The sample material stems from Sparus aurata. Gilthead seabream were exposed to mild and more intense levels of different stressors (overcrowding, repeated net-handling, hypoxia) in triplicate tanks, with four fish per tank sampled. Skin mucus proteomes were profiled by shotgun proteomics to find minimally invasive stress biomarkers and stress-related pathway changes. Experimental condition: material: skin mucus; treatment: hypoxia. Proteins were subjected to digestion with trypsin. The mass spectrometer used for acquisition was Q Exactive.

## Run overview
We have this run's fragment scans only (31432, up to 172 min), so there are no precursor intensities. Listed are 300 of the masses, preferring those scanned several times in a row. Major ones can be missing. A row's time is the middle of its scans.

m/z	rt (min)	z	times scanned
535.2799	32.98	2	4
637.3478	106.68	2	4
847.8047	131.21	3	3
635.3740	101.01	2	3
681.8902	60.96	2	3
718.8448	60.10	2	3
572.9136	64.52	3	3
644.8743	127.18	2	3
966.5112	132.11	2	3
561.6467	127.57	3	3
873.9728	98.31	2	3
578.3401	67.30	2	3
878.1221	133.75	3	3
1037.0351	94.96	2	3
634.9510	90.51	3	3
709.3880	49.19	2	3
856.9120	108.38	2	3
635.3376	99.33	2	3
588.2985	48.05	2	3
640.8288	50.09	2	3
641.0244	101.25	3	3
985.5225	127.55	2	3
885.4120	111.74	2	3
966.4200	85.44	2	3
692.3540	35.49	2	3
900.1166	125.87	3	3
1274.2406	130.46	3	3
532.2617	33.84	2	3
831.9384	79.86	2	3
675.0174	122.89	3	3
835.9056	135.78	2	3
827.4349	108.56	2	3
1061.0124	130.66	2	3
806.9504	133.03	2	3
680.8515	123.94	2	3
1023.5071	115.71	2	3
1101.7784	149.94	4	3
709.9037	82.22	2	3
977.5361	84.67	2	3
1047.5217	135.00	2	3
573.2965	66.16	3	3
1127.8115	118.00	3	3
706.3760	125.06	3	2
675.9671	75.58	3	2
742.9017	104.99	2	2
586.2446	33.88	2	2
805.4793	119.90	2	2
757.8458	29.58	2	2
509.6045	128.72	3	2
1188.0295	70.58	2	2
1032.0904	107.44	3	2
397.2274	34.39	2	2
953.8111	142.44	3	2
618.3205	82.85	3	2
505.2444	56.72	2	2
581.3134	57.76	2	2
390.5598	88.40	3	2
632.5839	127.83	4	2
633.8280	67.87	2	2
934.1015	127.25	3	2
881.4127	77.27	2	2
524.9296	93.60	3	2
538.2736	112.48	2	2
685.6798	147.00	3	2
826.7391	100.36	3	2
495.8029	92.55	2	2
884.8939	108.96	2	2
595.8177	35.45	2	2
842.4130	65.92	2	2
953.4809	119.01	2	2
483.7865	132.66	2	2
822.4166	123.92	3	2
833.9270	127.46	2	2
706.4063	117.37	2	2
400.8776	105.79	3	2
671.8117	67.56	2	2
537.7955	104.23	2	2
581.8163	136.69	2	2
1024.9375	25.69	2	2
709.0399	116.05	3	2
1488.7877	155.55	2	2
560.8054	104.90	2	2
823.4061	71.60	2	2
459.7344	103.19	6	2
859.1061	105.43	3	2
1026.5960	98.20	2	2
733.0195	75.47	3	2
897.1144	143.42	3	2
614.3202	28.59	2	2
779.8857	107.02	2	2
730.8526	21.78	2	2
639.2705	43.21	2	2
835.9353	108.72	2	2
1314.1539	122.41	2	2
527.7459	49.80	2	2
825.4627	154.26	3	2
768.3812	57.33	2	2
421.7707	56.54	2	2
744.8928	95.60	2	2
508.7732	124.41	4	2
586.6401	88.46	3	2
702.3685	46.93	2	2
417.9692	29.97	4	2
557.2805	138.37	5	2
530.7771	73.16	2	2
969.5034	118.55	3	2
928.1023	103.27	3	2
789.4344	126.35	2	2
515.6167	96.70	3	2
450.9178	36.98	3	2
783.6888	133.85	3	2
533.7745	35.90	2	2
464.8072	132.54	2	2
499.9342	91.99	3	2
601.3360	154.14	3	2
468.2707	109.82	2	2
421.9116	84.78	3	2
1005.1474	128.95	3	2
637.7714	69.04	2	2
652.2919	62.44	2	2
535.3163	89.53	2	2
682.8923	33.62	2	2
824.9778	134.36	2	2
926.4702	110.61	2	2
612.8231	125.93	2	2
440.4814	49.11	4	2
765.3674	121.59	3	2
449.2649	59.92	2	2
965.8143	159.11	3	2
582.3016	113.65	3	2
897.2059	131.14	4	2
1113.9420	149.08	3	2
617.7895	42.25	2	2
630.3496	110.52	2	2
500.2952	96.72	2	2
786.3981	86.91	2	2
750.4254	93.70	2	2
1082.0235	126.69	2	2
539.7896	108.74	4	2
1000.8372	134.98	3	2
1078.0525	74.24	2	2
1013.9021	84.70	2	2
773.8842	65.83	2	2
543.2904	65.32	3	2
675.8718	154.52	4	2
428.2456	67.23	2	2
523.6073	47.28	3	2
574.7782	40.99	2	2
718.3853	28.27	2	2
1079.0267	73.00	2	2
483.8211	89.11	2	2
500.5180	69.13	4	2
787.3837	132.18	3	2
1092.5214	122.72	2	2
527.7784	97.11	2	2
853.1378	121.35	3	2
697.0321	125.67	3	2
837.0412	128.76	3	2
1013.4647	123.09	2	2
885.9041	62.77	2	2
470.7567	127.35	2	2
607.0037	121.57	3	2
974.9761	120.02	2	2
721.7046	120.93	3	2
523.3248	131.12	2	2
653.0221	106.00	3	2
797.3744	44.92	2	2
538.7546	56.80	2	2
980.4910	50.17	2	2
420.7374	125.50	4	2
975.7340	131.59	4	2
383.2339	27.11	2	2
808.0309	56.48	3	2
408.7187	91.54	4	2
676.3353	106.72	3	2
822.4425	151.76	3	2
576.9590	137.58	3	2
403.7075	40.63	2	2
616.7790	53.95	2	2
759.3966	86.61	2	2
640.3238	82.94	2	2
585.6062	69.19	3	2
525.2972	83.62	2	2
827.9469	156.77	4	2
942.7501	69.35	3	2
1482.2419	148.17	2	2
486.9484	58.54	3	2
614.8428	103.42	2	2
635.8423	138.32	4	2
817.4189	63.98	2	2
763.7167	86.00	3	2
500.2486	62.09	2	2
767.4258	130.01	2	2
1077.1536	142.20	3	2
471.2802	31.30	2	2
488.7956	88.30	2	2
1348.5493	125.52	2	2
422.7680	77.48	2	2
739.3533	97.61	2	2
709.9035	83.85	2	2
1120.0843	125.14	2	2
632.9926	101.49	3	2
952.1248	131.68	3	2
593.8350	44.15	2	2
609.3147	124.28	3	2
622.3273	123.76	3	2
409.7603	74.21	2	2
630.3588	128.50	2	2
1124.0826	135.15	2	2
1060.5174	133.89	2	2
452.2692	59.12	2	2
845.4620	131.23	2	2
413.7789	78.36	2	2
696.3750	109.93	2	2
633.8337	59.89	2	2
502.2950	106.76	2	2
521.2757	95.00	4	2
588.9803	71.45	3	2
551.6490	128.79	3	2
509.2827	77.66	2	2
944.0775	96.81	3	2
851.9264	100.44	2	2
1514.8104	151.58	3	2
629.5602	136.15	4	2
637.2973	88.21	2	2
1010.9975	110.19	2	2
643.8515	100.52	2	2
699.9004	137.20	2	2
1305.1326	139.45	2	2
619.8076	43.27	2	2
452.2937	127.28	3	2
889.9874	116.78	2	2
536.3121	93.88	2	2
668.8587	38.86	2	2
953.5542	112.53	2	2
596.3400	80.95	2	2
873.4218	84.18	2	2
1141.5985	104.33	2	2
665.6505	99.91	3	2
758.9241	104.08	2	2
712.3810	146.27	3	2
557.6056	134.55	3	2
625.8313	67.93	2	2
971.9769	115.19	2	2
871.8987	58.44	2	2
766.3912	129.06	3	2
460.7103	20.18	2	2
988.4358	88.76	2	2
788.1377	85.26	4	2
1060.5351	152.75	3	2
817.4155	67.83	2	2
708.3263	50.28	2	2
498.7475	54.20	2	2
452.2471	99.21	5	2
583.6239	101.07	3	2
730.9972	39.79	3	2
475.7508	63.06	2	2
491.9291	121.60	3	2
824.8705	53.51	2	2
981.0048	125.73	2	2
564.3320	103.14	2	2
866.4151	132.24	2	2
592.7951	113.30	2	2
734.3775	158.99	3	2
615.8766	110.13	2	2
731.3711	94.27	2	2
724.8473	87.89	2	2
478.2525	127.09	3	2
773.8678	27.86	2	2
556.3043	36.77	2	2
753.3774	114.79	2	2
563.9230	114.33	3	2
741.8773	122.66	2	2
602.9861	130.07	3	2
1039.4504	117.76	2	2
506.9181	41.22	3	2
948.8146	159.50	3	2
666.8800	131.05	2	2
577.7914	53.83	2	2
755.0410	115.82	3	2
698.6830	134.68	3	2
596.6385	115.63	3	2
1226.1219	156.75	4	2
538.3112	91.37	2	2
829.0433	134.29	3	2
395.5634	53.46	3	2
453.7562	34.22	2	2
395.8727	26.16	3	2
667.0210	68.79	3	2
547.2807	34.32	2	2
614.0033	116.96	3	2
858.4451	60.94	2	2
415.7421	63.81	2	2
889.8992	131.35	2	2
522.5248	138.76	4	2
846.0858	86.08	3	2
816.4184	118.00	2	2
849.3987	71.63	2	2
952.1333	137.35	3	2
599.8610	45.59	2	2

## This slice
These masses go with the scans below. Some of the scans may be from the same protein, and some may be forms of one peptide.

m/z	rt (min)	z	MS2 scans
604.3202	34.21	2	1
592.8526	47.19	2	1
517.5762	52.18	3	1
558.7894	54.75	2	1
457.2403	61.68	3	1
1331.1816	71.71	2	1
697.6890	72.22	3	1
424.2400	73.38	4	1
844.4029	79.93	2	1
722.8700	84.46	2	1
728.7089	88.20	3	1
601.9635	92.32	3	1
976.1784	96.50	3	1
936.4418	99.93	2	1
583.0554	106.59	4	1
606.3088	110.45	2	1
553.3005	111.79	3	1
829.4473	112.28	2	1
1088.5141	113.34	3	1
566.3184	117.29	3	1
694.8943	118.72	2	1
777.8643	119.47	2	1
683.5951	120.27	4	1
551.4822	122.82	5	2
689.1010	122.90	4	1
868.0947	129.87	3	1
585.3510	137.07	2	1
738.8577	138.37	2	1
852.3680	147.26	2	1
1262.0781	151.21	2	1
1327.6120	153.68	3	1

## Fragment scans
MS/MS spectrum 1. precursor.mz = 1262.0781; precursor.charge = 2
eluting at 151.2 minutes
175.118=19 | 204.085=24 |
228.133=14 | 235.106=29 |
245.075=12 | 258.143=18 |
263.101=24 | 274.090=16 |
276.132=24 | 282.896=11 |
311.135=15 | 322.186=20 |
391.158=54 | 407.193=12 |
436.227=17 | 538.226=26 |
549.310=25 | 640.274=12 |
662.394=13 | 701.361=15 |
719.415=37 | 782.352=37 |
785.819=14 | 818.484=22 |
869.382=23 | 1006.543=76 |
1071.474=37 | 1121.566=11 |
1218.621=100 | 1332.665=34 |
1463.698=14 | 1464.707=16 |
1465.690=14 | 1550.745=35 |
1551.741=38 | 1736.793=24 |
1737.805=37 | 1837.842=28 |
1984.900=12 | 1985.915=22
First choice: DFQFFTGESMNPDGMVGLLNFR as its M+1 isotope
Conf.: 0.99
Source protein: Translationally-controlled tumor protein homolog (TPT1, A0A671WRH3)
Fragment annotation:
ion	m/z
y1	175.118
internal LN	228.133
a2	235.106
b2	263.101
internal FQ	276.132
y2	322.186
b3	391.158
y3	436.227
b4	538.226
y4	549.310
y5	662.394
y6	719.415
y7	818.484
y9	1006.543
y10	1121.566
y11	1218.621
y12	1332.665
y13	1463.698
y13 isotope	1464.707
y14	1550.745
y14 isotope	1551.741
y16	1736.793
y16 isotope	1737.805
y17	1837.842
y18	1984.900
y18 isotope	1985.915

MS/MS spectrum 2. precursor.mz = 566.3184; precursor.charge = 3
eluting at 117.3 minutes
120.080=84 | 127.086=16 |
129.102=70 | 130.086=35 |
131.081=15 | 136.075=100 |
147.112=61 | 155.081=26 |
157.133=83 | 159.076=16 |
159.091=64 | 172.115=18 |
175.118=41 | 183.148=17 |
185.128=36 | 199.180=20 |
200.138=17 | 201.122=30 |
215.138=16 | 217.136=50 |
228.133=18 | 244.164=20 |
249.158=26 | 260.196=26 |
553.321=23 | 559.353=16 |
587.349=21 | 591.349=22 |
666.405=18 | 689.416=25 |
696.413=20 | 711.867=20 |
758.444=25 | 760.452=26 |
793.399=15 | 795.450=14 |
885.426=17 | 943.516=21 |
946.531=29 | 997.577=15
First choice: WRPLLEENAQSILK
Conf.: 0.90
Source protein: Mitochondrial ubiquinol-cytochrome-c reductase complex assembly factor 1 (CBP3, A0A0F6MX28)
Fragment annotation:
ion	m/z
y1-H2O	129.102
y1-NH3	130.086
y1	147.112
immonium W	159.091
y2	260.196
b4	553.321
b5	666.405
b6	795.450

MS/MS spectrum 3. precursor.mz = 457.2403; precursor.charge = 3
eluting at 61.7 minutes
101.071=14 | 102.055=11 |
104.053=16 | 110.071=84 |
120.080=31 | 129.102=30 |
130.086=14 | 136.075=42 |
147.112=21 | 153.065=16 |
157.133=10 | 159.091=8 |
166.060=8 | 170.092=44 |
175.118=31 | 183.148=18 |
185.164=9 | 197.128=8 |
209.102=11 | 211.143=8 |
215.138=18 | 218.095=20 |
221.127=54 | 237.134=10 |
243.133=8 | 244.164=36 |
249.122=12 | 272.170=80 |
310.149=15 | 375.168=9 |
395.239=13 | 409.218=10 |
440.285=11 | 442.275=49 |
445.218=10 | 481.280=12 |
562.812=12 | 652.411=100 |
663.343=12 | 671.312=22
First choice: NMYTAHPLPIGR
Conf.: 0.99
Source protein: Protein argonaute-4 (EIF2C4, A0A671VC32)
Fragment annotation:
ion	m/z
immonium M	104.053
immonium H	110.071
immonium Y	136.075
y1	175.118
a2	218.095
internal TAH	310.149
y7++	395.239
y4	442.275
y9++	481.280
y10++	562.812
y6	652.411

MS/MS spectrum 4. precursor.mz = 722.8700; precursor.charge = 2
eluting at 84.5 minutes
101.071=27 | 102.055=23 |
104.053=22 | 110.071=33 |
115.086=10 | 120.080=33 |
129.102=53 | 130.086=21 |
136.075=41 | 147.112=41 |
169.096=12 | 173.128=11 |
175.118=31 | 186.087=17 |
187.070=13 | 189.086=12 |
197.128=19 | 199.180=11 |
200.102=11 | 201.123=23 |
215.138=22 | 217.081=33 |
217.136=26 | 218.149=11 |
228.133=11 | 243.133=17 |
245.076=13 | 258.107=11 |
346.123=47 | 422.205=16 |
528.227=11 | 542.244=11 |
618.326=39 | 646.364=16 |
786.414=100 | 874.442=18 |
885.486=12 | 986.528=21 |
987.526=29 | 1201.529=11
First choice: TDEITVPAPVSMGK
Conf.: 0.99
Source protein: Ribosome biogenesis protein BRX1 homolog (BRIX1, A0A671XF99)
Fragment annotation:
ion	m/z
immonium E	102.055
immonium M	104.053
y1-H2O	129.102
y1-NH3	130.086
y1	147.112
internal PA	169.096
internal TV-CO	173.128
a2	189.086
internal VP	197.128
internal TV	201.123
internal IT	215.138
b2	217.081
internal EI	243.133
internal DE	245.076
b3	346.123
y4	422.205
b5-H2O	542.244
y6	618.326
y8	786.414
y9	885.486
y10	986.528

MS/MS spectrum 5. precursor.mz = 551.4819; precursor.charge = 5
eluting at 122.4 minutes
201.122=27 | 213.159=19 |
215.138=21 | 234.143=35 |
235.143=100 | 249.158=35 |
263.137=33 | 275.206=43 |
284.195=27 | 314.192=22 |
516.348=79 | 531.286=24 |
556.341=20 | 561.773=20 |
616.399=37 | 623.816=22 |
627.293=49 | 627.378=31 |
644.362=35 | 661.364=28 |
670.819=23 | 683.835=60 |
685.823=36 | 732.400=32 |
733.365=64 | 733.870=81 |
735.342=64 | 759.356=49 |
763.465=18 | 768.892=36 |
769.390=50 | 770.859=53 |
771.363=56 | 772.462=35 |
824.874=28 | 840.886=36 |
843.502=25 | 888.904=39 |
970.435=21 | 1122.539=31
First choice: VYLEEHHPDRVQEFMAGAQGALKK
Conf.: 0.90
Source protein: Translationally-controlled tumor protein homolog (TPT1, A0A671WRH3)
Fragment annotation:
ion	m/z
a2	235.143
b2	263.137
y2	275.206
y6-NH3++	314.192
y5	516.348
y6-NH3	627.378
b6	771.363
y8	772.462
y9	843.502

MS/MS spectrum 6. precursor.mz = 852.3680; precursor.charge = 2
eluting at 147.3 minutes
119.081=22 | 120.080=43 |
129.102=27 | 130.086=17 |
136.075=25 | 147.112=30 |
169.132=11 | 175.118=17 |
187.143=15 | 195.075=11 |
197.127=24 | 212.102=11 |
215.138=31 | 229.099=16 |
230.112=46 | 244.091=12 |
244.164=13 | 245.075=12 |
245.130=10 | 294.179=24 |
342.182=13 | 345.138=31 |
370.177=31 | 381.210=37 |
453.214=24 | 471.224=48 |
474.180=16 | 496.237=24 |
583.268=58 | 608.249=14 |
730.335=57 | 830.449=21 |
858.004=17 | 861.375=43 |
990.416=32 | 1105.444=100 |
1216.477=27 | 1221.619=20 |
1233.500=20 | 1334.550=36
First choice: C[+39.9949]IITQDEMFSDSFK
Conf.: 0.70
Source protein: Translationally-controlled tumor protein homolog (TPT1, A0A671WRH3), if the peptide is right
Fragment annotation:
ion	m/z
immonium F	120.080
y1-H2O	129.102
y1-NH3	130.086
y1	147.112
internal IT-CO	187.143
internal IT-H2O	197.127
internal TQ-H2O	212.102
internal IT	215.138
a2	229.099
internal TQ	230.112
internal QD	244.091
internal DE	245.075
y2	294.179
a3	342.182
internal TQD	345.138
b3	370.177
y3	381.210
b4-H2O	453.214
b4	471.224
internal TQDE	474.180
y4	496.237
y5	583.268
y10-H2O++	608.249
y6	730.335
y7	861.375
y8	990.416
y9	1105.444
y10-NH3	1216.477
y10	1233.500
y11	1334.550

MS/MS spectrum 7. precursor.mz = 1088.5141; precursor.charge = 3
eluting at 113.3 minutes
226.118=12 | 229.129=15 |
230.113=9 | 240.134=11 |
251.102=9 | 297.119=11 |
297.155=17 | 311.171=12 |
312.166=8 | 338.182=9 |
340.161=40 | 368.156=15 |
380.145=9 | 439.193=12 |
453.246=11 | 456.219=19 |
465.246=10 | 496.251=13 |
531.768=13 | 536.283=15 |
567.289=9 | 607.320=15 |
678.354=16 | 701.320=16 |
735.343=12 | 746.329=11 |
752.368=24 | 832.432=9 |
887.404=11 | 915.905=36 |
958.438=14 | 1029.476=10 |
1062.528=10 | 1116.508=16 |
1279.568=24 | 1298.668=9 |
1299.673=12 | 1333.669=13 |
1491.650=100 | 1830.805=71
First choice: QGQAAPQAPAAAAATQPGGQPDYSAAWAEYYR
Conf.: 0.90
Source protein: a variant or close relative of Far upstream element (FUSE) binding protein 1 (FUBP1, A0A671VBD4)
Fragment annotation:
ion	m/z
internal PQ	226.118
internal TQ	230.113
internal AAP	240.134
internal YS	251.102
b3-NH3	297.119
internal APQ	297.155
internal APAA	311.171
y2	338.182
internal QPGG	340.161
b4-NH3	368.156
b5-NH3	439.193
internal PAAAAA	453.246
b5	456.219
internal PQAPA	465.246
internal PQAPAA	536.283
y5	701.320
b8-NH3	735.343
y12++	746.329
b8	752.368
y6	887.404
y16++	915.905
y7	958.438
y8	1029.476
b12	1062.528
y9	1116.508
y10	1279.568
y12	1491.650
y16	1830.805

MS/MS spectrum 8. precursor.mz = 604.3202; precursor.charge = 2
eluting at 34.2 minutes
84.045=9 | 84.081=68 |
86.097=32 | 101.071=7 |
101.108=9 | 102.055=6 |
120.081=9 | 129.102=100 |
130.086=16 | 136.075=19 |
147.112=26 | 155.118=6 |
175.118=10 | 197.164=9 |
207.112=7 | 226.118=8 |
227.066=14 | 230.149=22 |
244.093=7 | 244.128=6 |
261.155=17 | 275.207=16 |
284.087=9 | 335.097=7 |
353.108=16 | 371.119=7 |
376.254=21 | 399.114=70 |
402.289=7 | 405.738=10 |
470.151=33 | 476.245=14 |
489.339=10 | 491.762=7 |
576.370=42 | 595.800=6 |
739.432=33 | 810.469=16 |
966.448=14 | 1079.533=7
First choice: KIEDFVSQNK
Conf.: 0.99
Source protein: AIG1-type G domain-containing protein (A0A671UN56)
Fragment annotation:
ion	m/z
immonium E-H2O	84.045
immonium K-NH3	84.081
immonium L/I	86.097
immonium Q	101.071
a1	101.108
immonium E	102.055
immonium F	120.081
y1-H2O	129.102
y1-NH3	130.086
y1	147.112
y2-NH3	244.128
y2	261.155
y4	476.245
p-NH3++	595.800
y8	966.448
y9	1079.533

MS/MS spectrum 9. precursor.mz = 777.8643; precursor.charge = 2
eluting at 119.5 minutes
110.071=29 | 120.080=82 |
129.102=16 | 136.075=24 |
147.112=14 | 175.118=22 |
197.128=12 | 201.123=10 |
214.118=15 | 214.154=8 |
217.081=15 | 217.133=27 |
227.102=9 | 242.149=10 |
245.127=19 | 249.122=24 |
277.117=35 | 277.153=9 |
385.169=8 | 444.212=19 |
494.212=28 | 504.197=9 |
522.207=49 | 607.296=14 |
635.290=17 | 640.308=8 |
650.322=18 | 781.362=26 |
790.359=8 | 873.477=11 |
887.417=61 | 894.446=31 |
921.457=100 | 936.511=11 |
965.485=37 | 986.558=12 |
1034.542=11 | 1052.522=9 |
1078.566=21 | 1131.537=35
First choice: FEFPFPSAEEAQR
Conf.: 0.90
Source protein: Coiled-coil and C2 domain-containing protein 1B (CC2D1A, A0A671TIV2)
Fragment annotation:
ion	m/z
immonium F	120.080
y1	175.118
a2	249.122
b2	277.117
internal PSAE	385.169
y8++	444.212
y7	790.359
y8	887.417
y10	1131.537

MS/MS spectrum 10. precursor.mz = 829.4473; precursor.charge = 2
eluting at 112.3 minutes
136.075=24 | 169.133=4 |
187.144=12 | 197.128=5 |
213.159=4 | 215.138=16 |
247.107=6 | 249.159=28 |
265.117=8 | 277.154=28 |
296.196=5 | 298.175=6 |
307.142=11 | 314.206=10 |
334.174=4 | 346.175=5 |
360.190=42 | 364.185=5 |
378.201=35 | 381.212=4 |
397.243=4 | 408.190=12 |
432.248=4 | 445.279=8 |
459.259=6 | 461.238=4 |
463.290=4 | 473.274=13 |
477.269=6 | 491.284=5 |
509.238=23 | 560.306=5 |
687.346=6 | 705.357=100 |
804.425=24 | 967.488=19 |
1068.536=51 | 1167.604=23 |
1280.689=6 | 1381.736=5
First choice: LYTLVTYVPVTTC[+57.0215]K
Conf.: 0.99
Source protein: Large ribosomal subunit protein eL31 (RPL31, A0A671WEN6)
Fragment annotation:
ion	m/z
immonium Y	136.075
internal VP-CO	169.133
internal TL-CO	187.144
internal VP	197.128
internal LV	213.159
internal TL	215.138
internal YT-H2O	247.107
a2	249.159
internal YT	265.117
b2	277.154
internal VPV	296.196
internal PVT	298.175
y2	307.142
internal TLV	314.206
internal VTY-H2O	346.175
b3-H2O	360.190
internal VTY	364.185
b3	378.201
internal VPVT	397.243
y3	408.190
internal YVPV	459.259
internal TYVP	461.238
a4	463.290
b4-H2O	473.274
internal YTLV	477.269
b4	491.284
y4	509.238
y6-H2O	687.346
y6	705.357
y7	804.425
y8	967.488
y9	1068.536
y10	1167.604
y11	1280.689
y12	1381.736

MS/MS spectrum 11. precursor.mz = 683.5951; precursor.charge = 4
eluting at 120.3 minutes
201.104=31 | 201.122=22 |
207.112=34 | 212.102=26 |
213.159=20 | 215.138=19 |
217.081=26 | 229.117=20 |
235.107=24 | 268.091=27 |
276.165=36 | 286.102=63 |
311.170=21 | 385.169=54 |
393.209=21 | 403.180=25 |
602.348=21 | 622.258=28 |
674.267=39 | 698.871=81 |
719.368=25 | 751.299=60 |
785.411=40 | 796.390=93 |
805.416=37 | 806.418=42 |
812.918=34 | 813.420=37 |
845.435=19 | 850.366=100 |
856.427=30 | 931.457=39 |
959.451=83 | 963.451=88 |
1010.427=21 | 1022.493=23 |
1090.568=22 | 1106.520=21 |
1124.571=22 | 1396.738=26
First choice: RPLEDAGGYFPMPNLNIDQPETKK as its M+1 isotope
Conf.: 0.90
Source protein: Far upstream element (FUSE) binding protein 1 (FUBP1, A0A671VBD4)
Fragment annotation:
ion	m/z
y5	602.348
y12++	698.871
b8	796.390
y14++	812.918
y14++ isotope	813.420
y7	845.435
a9	931.457
b9	959.451
b10	1106.520
y12	1396.738

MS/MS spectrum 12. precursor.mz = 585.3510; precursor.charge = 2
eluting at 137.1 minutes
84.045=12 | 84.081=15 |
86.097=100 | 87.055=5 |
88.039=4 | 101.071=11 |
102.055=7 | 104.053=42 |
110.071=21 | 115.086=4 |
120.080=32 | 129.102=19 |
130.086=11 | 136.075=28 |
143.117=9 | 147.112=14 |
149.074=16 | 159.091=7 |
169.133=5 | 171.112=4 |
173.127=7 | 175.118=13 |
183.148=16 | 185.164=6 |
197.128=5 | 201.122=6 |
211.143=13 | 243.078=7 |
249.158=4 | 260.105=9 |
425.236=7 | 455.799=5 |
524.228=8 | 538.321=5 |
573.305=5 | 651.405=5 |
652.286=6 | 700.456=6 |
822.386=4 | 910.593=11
First choice: MQPIVDILLK
Conf.: 0.90
Source protein: Calcium binding protein 39-like (CAB39L, A0A671VGK1)
Fragment annotation:
ion	m/z
immonium Q-NH3	84.045
immonium K-NH3	84.081
immonium L/I	86.097
immonium D	88.039
immonium Q	101.071
immonium M	104.053
y1-H2O	129.102
y1-NH3	130.086
y1	147.112
b2-NH3	243.078
b2	260.105
internal PIVD	425.236
y8++	455.799
internal PIVDI	538.321
internal PIVDIL	651.405
y6	700.456
y8	910.593

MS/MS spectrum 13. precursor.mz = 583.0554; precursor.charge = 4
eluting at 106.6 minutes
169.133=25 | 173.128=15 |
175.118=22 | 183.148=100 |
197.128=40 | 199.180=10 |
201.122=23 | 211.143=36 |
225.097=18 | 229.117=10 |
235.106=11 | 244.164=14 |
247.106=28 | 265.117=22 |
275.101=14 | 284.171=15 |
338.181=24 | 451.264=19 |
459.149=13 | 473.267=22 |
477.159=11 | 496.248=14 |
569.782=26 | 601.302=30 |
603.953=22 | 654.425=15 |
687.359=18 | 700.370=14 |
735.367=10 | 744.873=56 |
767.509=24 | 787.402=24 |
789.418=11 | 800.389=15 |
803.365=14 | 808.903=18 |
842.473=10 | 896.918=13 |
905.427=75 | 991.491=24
First choice: VPIPIPEDLRDIC[+57.0215]ANDNIHK
Conf.: 0.60
Source protein: FMR1 autosomal homolog 2 (FXR2, A0A671XTU1), if the peptide is right
Fragment annotation:
ion	m/z
a2	169.133
b2	197.128
y2	284.171
y15+++	603.953
y15-NH3++	896.918
y15++	905.427

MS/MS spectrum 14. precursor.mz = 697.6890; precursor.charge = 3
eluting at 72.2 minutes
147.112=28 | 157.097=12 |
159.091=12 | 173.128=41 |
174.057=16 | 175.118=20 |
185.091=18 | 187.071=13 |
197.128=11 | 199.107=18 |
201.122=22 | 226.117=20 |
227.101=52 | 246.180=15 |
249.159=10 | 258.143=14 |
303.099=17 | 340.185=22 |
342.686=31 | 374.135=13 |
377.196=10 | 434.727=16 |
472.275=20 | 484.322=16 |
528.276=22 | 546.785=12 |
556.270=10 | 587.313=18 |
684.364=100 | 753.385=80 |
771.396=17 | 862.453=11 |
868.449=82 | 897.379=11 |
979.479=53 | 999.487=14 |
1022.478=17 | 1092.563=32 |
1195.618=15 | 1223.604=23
First choice: ERELPQPELMPSPPTNQK
Conf.: 0.99
Source protein: Coiled-coil and C2 domain-containing protein 1B (CC2D1A, A0A671TIV2)
Fragment annotation:
ion	m/z
y1	147.112
internal PS-CO	157.097
internal PS	185.091
internal PT	199.107
internal PQ	226.117
internal PE	227.101
y2-NH3	258.143
internal ELP	340.185
y6++	342.686
b6++	377.196
y8++	434.727
b4	528.276
b9++	546.785
y5	587.313
y6	684.364
b6	753.385
y7	771.396
y8	868.449
b8	979.479
y9	999.487
b9	1092.563
b10	1223.604

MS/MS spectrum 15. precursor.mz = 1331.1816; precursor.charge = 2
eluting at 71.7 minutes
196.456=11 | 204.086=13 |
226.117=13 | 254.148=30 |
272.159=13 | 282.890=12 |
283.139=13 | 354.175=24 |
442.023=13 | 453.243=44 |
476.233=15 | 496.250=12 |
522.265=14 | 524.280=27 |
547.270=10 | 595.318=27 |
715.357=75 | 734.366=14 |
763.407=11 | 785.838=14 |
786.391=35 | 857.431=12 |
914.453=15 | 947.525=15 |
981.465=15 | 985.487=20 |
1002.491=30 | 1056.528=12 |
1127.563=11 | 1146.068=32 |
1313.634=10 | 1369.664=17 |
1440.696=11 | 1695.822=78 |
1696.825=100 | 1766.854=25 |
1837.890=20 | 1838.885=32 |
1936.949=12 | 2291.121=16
First choice: no confident match

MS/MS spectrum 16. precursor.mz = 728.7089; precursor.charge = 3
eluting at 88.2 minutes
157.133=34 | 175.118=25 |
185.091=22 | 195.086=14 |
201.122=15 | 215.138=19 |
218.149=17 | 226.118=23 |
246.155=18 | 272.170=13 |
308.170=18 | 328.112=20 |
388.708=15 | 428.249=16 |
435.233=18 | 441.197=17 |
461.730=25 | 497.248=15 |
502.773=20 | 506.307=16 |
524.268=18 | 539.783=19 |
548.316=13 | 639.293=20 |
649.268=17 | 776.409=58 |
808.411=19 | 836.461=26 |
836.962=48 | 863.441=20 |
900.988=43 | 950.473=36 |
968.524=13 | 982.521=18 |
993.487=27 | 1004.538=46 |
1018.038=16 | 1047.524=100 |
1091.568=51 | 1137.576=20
First choice: ALKDPPLESDAPSSPMIYPR
Conf.: 0.90
Source protein: MHC class II alpha antigen (Spau-DAA, Q4U1C3)
Fragment annotation:
ion	m/z
a2	157.133
y1	175.118
y2	272.170
y6++	388.708
b4	428.249
y3	435.233
y9++	524.268
y4	548.316
internal PPLESD	639.293
y6	776.409
y7	863.441
y8	950.473
y9	1047.524
b11	1137.576

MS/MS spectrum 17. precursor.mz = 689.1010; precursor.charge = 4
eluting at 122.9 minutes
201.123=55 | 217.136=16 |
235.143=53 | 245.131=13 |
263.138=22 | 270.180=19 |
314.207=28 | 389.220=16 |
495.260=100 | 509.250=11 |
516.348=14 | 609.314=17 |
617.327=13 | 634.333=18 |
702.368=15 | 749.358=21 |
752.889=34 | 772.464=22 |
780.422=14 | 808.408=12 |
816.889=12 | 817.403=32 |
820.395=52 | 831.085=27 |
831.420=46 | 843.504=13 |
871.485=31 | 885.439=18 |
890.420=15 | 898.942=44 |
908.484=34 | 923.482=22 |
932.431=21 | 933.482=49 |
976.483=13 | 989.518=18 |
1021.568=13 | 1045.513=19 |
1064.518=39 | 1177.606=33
The same neutral mass as scan 5, at another charge and at about the same time. Shared peaks include scan 5's b2, y5, y8 and y9.
First choice: VYLEEHHPDRVQEFMAGAQGALKK
Conf.: 0.90
Source protein: Translationally-controlled tumor protein homolog (TPT1, A0A671WRH3)
Fragment annotation:
ion	m/z
a2	235.143
b2	263.138
y5	516.348
y8	772.464
b13++	816.889
y22+++	831.085
y22+++ isotope	831.420
y9	843.504
y23+++	885.439
b14++	890.420
y17++	923.482

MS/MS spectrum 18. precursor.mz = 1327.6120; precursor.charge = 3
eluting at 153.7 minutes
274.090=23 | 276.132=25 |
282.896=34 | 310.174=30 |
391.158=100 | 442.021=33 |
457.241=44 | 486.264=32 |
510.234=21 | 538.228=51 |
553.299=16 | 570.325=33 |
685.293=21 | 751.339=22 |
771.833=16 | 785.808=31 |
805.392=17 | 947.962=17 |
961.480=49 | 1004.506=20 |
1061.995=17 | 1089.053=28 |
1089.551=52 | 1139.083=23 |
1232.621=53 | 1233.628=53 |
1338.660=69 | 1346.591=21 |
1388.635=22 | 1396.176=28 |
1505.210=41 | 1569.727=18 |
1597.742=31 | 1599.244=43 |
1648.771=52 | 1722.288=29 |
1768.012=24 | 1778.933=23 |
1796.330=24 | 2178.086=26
First choice: DFQFFTGESMNPDGMVGLLN[+0.9840]FREDGITPYMLFYK
Conf.: 0.70
Alternatives: DFQFFTGESMN[+0.9840]PDGMVGLLNFREDGITPYMLFYK, 0.05
Too few site-determining ions to place the modification firmly.
Source protein: Translationally-controlled tumor protein homolog (TPT1, A0A671WRH3), if the peptide is right
Fragment annotation for the leading candidate:
ion	m/z
internal FQ	276.132
y2	310.174
b3	391.158
y3	457.241
a4	510.234
b4	538.228
y4-NH3	553.299
y4	570.325
b5	685.293
y15++	947.962
y7	961.480
y16++	1004.506
y18++	1089.551
y19++	1139.083
y10	1232.621
y10 isotope	1233.628
y24++	1396.176
y26++	1505.210
y27++	1569.727
y29++	1648.771
y30++	1722.288
y18	2178.086

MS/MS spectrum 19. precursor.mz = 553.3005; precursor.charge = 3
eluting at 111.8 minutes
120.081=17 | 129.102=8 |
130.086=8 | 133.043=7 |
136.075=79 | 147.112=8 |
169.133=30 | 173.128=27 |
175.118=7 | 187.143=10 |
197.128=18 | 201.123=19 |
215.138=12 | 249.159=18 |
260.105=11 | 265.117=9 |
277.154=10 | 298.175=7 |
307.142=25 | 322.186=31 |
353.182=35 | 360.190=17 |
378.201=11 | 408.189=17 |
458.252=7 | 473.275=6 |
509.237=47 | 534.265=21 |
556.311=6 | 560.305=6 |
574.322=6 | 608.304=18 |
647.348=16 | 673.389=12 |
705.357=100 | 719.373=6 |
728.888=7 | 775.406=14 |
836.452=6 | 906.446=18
The same neutral mass as scan 10, in a different charge state and at about the same time. The peaks in common include scan 10's b2, b3, y2, y3, y4 and y6.
First choice: LYTLVTYVPVTTC[+57.0215]K
Conf.: 0.99
Source protein: Large ribosomal subunit protein eL31 (RPL31, A0A671WEN6)
Fragment annotation:
ion	m/z
y1-H2O	129.102
y1-NH3	130.086
immonium C(cam)	133.043
immonium Y	136.075
y1	147.112
internal VP-CO	169.133
internal TL-CO	187.143
internal VP	197.128
internal TL	215.138
a2	249.159
internal YT	265.117
b2	277.154
internal PVT	298.175
y2	307.142
y6++	353.182
b3-H2O	360.190
b3	378.201
y3	408.189
b4-H2O	473.275
y4	509.237
y5	608.304
b6-H2O	673.389
y6	705.357
b7-H2O	836.452
Probably co-isolated: SLMQLPDFR [z=2] - y1 175.118, b2 201.123, y2 322.186, y4 534.265, y5 647.348, y6 775.406, y7 906.446

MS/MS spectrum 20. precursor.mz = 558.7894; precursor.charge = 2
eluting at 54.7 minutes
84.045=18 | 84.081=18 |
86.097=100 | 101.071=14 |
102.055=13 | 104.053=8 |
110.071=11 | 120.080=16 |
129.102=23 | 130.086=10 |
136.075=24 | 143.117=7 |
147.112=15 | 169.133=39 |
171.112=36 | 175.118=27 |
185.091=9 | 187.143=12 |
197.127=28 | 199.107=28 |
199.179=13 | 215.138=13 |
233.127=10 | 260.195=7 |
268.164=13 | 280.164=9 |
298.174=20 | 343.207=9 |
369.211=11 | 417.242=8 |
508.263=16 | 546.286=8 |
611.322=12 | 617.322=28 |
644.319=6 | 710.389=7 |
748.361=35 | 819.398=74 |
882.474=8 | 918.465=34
First choice: TPVAMAEIER
Conf.: 0.99
Source protein: Coiled-coil and C2 domain-containing protein 1B (CC2D1A, A0A671TIV2)
Fragment annotation:
ion	m/z
immonium E-H2O	84.045
immonium L/I	86.097
immonium E	102.055
immonium M	104.053
internal PV-CO	169.133
a2	171.112
y1	175.118
internal PV	197.127
b2	199.107
internal PVA	268.164
b3-H2O	280.164
b3	298.174
b4	369.211
y3	417.242
y9++	508.263
y4	546.286
y5	617.322
y6	748.361
y7	819.398
y8	918.465

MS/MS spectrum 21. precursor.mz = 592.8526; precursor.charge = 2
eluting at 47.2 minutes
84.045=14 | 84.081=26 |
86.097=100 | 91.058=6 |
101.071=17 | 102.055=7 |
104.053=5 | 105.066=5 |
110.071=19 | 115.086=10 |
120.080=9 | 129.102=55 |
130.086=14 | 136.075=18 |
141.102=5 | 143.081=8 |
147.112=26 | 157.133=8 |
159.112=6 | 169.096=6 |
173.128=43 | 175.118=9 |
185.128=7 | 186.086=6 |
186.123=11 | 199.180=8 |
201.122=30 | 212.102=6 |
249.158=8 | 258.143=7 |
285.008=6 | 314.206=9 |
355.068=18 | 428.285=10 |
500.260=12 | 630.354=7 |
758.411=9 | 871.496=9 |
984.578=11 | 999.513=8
First choice: TVLLQNQQLK
Conf.: 0.99
Source protein: Golgin A3 (GOLGA3, A0A671TGZ9)
Fragment annotation:
ion	m/z
immonium Q-NH3	84.045
immonium K-NH3	84.081
immonium L/I	86.097
immonium Q	101.071
y1-H2O	129.102
y1-NH3	130.086
y1	147.112
a2	173.128
b2	201.122
b3	314.206
y5	630.354
y6	758.411
y7	871.496
y8	984.578

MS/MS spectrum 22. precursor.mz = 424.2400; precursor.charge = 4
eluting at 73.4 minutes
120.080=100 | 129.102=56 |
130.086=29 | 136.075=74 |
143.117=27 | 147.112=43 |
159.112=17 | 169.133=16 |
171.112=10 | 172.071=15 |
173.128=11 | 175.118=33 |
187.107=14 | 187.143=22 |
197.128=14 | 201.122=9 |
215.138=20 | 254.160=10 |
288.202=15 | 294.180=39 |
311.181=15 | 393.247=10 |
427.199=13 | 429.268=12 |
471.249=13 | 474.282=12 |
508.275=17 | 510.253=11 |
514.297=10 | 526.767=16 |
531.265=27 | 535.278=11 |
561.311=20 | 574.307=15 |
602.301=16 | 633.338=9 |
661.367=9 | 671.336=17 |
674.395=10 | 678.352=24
First choice: LTLTPVQAGERPHFK
Conf.: 0.90
Source protein: Myosin light chain kinase, smooth muscle-like (LOC115571345, A0A671YL83)
Fragment annotation:
ion	m/z
immonium F	120.080
y1-H2O	129.102
y1-NH3	130.086
y1	147.112
a2	187.143
b2-H2O	197.128
b2	215.138
y2	294.180
b4	429.268
y8++	471.249
y9-NH3++	526.767
y9++	535.278
y11++	633.338

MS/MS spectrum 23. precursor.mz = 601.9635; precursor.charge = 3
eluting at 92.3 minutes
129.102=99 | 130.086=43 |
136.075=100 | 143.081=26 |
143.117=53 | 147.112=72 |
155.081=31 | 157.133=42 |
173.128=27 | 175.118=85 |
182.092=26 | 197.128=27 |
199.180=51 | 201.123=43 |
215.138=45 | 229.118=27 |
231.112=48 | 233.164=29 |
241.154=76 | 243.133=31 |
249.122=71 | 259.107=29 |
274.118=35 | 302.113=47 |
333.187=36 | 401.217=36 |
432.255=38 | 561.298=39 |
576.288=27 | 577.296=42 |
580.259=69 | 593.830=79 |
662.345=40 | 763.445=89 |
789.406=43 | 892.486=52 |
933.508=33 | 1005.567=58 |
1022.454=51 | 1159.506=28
First choice: EFGIVVHNDMTEVTGR
Conf.: 0.90
Source protein: Protein argonaute-4 (EIF2C4, A0A671VC32)
Fragment annotation:
ion	m/z
y1	175.118
a2	249.122
b2-H2O	259.107
y3	333.187
y4	432.255
y5	561.298
y10++	580.259
y6	662.345
y9	1022.454
y10	1159.506

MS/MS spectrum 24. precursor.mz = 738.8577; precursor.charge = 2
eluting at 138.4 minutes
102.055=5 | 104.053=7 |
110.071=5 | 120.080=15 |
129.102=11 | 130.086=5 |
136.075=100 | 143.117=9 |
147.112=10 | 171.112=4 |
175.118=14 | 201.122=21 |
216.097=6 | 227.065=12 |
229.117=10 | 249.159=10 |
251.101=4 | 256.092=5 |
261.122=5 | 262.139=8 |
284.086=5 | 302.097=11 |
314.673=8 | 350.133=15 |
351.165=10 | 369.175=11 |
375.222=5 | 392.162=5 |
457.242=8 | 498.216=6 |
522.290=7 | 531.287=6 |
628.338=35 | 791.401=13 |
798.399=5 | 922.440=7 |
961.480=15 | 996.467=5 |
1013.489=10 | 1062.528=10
First choice: EDGITPYMLFYK
Conf.: 0.90
Source protein: Translationally-controlled tumor protein homolog (TPT1, A0A671WRH3)
Fragment annotation:
ion	m/z
a1	102.055
immonium M	104.053
immonium F	120.080
y1-H2O	129.102
y1-NH3	130.086
immonium Y	136.075
internal GI-CO	143.117
y1	147.112
internal GI	171.112
b2-H2O	227.065
internal PY	261.122
b3-H2O	284.086
b3	302.097
internal PYM	392.162
y3	457.242
b5-H2O	498.216
y7	961.480
y8	1062.528

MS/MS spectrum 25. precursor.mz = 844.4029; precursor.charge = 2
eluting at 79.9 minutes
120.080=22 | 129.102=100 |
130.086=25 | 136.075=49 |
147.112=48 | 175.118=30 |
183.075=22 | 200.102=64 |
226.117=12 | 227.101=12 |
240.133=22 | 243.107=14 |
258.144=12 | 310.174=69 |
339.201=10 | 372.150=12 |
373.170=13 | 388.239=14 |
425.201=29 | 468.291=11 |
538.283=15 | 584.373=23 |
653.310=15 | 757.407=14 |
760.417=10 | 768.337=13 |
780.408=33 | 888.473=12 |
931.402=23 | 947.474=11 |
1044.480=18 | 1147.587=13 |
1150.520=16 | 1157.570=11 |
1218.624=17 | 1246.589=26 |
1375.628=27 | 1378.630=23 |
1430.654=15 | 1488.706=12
First choice: KEDGTLLYDDIDYK
Conf.: 0.99
Source protein: alcohol dehydrogenase (NADP(+)) (AKR1A1, A0A671UXD9)
Fragment annotation:
ion	m/z
y1-H2O	129.102
y1-NH3	130.086
immonium Y	136.075
y1	147.112
b2-H2O	240.133
b2	258.144
y2	310.174
b3	373.170
y3	425.201
y4	538.283
y5	653.310
b7	757.407
y6	768.337
y7	931.402
y8	1044.480
b10	1150.520
y9	1157.570
b12	1378.630
y12	1430.654

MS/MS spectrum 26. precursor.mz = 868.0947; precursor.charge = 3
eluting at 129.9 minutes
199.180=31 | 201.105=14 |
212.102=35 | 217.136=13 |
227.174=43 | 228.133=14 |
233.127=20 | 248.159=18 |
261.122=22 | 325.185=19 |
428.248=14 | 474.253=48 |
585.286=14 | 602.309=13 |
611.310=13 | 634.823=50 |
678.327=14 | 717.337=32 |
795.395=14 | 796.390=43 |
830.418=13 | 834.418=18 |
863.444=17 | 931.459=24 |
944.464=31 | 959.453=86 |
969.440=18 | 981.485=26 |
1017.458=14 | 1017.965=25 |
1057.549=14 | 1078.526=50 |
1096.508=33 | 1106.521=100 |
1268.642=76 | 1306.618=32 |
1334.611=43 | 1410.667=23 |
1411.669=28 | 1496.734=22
First choice: RPLEDAGGYFPMPNLNIDQPETK
Conf.: 0.99
Source protein: Far upstream element (FUSE) binding protein 1 (FUBP1, A0A671VBD4)
Fragment annotation:
ion	m/z
internal PN	212.102
internal NL	228.133
y2	248.159
internal PNL	325.185
y4	474.253
y5-NH3	585.286
y5	602.309
b5	611.310
y11++	634.823
y6	717.337
b8	796.390
y7	830.418
a9	931.459
y8	944.464
b9	959.453
y9	1057.549
a10	1078.526
b10	1106.521
y11	1268.642
a12	1306.618
b12	1334.611
y13	1496.734

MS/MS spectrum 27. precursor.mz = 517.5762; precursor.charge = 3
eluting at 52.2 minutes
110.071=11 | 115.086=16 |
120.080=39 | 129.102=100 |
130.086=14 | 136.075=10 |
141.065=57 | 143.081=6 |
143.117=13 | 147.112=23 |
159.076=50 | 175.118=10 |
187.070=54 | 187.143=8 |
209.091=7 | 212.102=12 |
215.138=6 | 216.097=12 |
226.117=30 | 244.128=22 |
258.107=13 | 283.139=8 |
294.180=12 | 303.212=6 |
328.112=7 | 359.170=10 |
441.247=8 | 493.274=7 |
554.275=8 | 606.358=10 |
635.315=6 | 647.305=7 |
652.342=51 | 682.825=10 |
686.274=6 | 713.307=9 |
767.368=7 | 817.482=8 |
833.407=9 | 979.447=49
First choice: ADAADKPDDPNFFK
Conf.: 0.99
Source protein: glutamate dehydrogenase [NAD(P)(+)] (GLUD2, A0A671YX47)
Fragment annotation:
ion	m/z
internal AA-CO	115.086
immonium F	120.080
y1-H2O	129.102
y1-NH3	130.086
internal AA	143.081
y1	147.112
a2	159.076
b2	187.070
internal PN	212.102
internal DK	244.128
b3	258.107
y2	294.180
internal PDD	328.112
internal PNF	359.170
y3	441.247
y9++	554.275
y5-NH3	635.315
y11++	647.305
y5	652.342
y12++	682.825
internal PDDPNF	686.274
y6	767.368
y8	979.447

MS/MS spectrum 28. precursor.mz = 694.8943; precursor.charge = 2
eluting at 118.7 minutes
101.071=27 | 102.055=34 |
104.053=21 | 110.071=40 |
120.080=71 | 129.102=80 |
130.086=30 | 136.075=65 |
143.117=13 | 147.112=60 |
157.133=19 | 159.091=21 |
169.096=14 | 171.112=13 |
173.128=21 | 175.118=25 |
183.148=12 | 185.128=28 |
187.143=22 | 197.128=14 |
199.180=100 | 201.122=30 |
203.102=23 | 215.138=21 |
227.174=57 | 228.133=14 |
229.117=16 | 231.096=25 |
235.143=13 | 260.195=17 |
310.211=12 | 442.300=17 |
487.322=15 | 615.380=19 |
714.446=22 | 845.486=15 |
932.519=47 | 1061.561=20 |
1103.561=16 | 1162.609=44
First choice: ILTESMVQNLIK
Conf.: 0.99
Source protein: Diaphanous related formin 1 (DIAPH1, A0A671UCZ0)
Fragment annotation:
ion	m/z
immonium Q	101.071
immonium E	102.055
immonium M	104.053
y1-H2O	129.102
y1-NH3	130.086
y1	147.112
internal LT-CO	187.143
internal LT-H2O	197.128
a2	199.180
internal TE-CO	203.102
internal LT	215.138
b2	227.174
internal VQ	228.133
internal TE	231.096
y2	260.195
b3-H2O	310.211
y4	487.322
y5	615.380
y6	714.446
y7	845.486
y8	932.519
y9	1061.561
y10	1162.609

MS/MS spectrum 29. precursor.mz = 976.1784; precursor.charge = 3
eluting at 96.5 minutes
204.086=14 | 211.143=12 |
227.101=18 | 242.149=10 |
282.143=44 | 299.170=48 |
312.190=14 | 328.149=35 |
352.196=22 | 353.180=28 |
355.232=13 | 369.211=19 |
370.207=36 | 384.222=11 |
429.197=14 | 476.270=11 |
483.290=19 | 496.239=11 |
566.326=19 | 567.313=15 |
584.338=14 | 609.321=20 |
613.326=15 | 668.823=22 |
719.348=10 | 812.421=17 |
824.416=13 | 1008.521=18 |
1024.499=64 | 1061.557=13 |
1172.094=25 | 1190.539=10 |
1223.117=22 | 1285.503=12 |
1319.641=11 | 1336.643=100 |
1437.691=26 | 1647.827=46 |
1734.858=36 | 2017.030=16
First choice: QAVAITPETPAISPLTPSQPDAQHSELK
Conf.: 0.90
Source protein: Coiled-coil and C2 domain-containing protein 1B (CC2D1A, A0A671TIV2)
Fragment annotation:
ion	m/z
internal PL	211.143
internal PE	227.101
internal AVA	242.149
b3-NH3	282.143
b3	299.170
internal ITP	312.190
internal TPE	328.149
b4-H2O	352.196
b4-NH3	353.180
internal AVAI	355.232
internal PAIS	369.211
b4	370.207
internal TPET	429.197
y4	476.270
b5	483.290
internal PETPA	496.239
b6-H2O	566.326
b6-NH3	567.313
b6	584.338
internal PETPAI	609.321
y5	613.326
y12++	668.823
y13++	719.348
y7	812.421
y15++	824.416
y9	1024.499
b11-H2O	1061.557
y22++	1172.094
y12	1336.643
y13	1437.691
y15	1647.827
y16	1734.858

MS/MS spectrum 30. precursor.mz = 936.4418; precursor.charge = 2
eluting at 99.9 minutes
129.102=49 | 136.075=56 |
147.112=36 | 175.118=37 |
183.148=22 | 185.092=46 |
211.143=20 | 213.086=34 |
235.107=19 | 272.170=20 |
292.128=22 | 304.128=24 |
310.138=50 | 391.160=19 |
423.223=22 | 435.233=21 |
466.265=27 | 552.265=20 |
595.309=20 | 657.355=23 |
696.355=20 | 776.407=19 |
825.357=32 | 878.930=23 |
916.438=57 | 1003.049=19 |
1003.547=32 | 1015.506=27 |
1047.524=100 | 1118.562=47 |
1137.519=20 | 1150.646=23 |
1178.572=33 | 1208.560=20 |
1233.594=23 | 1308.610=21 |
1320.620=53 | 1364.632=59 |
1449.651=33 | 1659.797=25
Compared with scan 16, this peptide measures about 312.24 Da lighter. Recurring here: scan 16's y1, y2, y3, y6 and y9. Shifted by that mass: scan 16's b11 to 825.357 (b8 here).
First choice: DPPLESDAPSSPMIYPR
Conf.: 0.99
Source protein: MHC class II alpha antigen (Spau-DAA, Q4U1C3)
Fragment annotation:
ion	m/z
immonium Y	136.075
y1	175.118
internal PL-CO	183.148
a2	185.092
internal PL	211.143
b2	213.086
y2	272.170
b3-H2O	292.128
b3	310.138
b4	423.223
y3	435.233
b5	552.265
y6	776.407
b8	825.357
y16++	878.930
y9	1047.524
y10	1118.562
y11	1233.594
y12	1320.620
y13	1449.651
y15	1659.797

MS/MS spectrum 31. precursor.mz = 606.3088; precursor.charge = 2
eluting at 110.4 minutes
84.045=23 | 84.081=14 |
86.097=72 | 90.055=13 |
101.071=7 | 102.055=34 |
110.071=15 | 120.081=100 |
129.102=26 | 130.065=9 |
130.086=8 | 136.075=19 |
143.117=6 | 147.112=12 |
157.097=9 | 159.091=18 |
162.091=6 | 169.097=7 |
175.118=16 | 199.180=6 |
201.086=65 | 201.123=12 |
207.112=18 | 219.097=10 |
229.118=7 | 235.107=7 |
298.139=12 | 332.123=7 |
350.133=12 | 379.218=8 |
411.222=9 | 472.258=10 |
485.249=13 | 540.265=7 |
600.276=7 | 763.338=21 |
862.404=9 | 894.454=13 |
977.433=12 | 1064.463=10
First choice: SPLPAELEGVEA
Conf.: 0.90
Source protein: Zinc finger protein 706 (znf706, A0A671TPC3)
Fragment annotation:
ion	m/z
immonium E-H2O	84.045
immonium L/I	86.097
y1	90.055
immonium E	102.055
a2	157.097
y2-H2O	201.086
y2	219.097
internal PAE	298.139
internal LPAE	411.222
internal PAELE	540.265
b9	894.454
Probably co-isolated: FSDVYDYFR [z=2] - y1 175.118, b2 235.107, b3 350.133, y3 485.249, y4 600.276, y5 763.338, y6 862.404, y7 977.433, y8 1064.463

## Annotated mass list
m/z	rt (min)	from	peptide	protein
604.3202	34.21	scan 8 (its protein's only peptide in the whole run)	KIEDFVSQNK	AIG1-type G domain-containing protein (A0A671UN56) (rests on one peptide)
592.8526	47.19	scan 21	TVLLQNQQLK	GOLGA3
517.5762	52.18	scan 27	ADAADKPDDPNFFK	GLUD2
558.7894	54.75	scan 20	TPVAMAEIER	CC2D1A
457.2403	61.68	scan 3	NMYTAHPLPIGR	EIF2C4
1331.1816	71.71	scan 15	unlabelled	-
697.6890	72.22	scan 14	ERELPQPELMPSPPTNQK	CC2D1A
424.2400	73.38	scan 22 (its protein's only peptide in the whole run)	LTLTPVQAGERPHFK	Myosin light chain kinase, smooth muscle-like (A0A671YL83) (rests on one peptide)
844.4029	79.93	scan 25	KEDGTLLYDDIDYK	AKR1A1
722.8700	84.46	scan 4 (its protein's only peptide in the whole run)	TDEITVPAPVSMGK	BRIX1 (rests on one peptide)
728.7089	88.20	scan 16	ALKDPPLESDAPSSPMIYPR	Spau-DAA
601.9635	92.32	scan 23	EFGIVVHNDMTEVTGR	EIF2C4
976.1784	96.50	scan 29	QAVAITPETPAISPLTPSQPDAQHSELK	CC2D1A
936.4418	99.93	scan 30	DPPLESDAPSSPMIYPR	Spau-DAA
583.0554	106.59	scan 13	VPIPIPEDLRDIC[+57.0215]ANDNIHK (uncertain)	FXR2, if the peptide is right
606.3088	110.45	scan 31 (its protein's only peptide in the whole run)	SPLPAELEGVEA	znf706 (rests on one peptide)
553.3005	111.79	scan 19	LYTLVTYVPVTTC[+57.0215]K	RPL31
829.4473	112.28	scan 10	LYTLVTYVPVTTC[+57.0215]K	RPL31
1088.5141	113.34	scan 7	QGQAAPQAPAAAAATQPGGQPDYSAAWAEYYR	a variant or close relative of FUBP1
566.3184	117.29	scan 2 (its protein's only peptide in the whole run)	WRPLLEENAQSILK	CBP3 (rests on one peptide)
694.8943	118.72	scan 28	ILTESMVQNLIK	DIAPH1
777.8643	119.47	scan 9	FEFPFPSAEEAQR	CC2D1A
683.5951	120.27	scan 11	RPLEDAGGYFPMPNLNIDQPETKK as its M+1 isotope	FUBP1
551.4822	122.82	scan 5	VYLEEHHPDRVQEFMAGAQGALKK	TPT1
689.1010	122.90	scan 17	VYLEEHHPDRVQEFMAGAQGALKK	TPT1
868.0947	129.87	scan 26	RPLEDAGGYFPMPNLNIDQPETK	FUBP1
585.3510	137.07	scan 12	MQPIVDILLK	CAB39L
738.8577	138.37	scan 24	EDGITPYMLFYK	TPT1
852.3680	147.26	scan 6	C[+39.9949]IITQDEMFSDSFK (uncertain)	TPT1, if the peptide is right
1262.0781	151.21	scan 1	DFQFFTGESMNPDGMVGLLNFR as its M+1 isotope	TPT1
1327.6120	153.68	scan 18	DFQFFTGESMNPDGMVGLLN[+0.9840]FREDGITPYMLFYK (uncertain)	TPT1, if the peptide is right

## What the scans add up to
- Scans 1, 5, 17 and 24: 3 peptides of Translationally-controlled tumor protein homolog (TPT1, A0A671WRH3). These scans cover residues 99-122 and 129-162 of its 170 residues. Scans 6 and 18 may belong here too.
- Scans 3 and 23: 2 peptides of Protein argonaute-4 (EIF2C4, A0A671VC32). These scans cover residues 143-154 and 442-457 of its 905 residues.
- Scans 7, 11 and 26: 3 peptides of Far upstream element (FUSE) binding protein 1 (FUBP1, A0A671VBD4) or of its close relatives.
- Scans 9, 14, 20 and 29: 4 peptides of Coiled-coil and C2 domain-containing protein 1B (CC2D1A, A0A671TIV2). These scans cover residues 66-75, 223-240, 263-290 and 717-729 of its 995 residues.
- Scans 16 and 30: 2 peptides of MHC class II alpha antigen (Spau-DAA, Q4U1C3). These scans cover residues 99-118 of its 242 residues.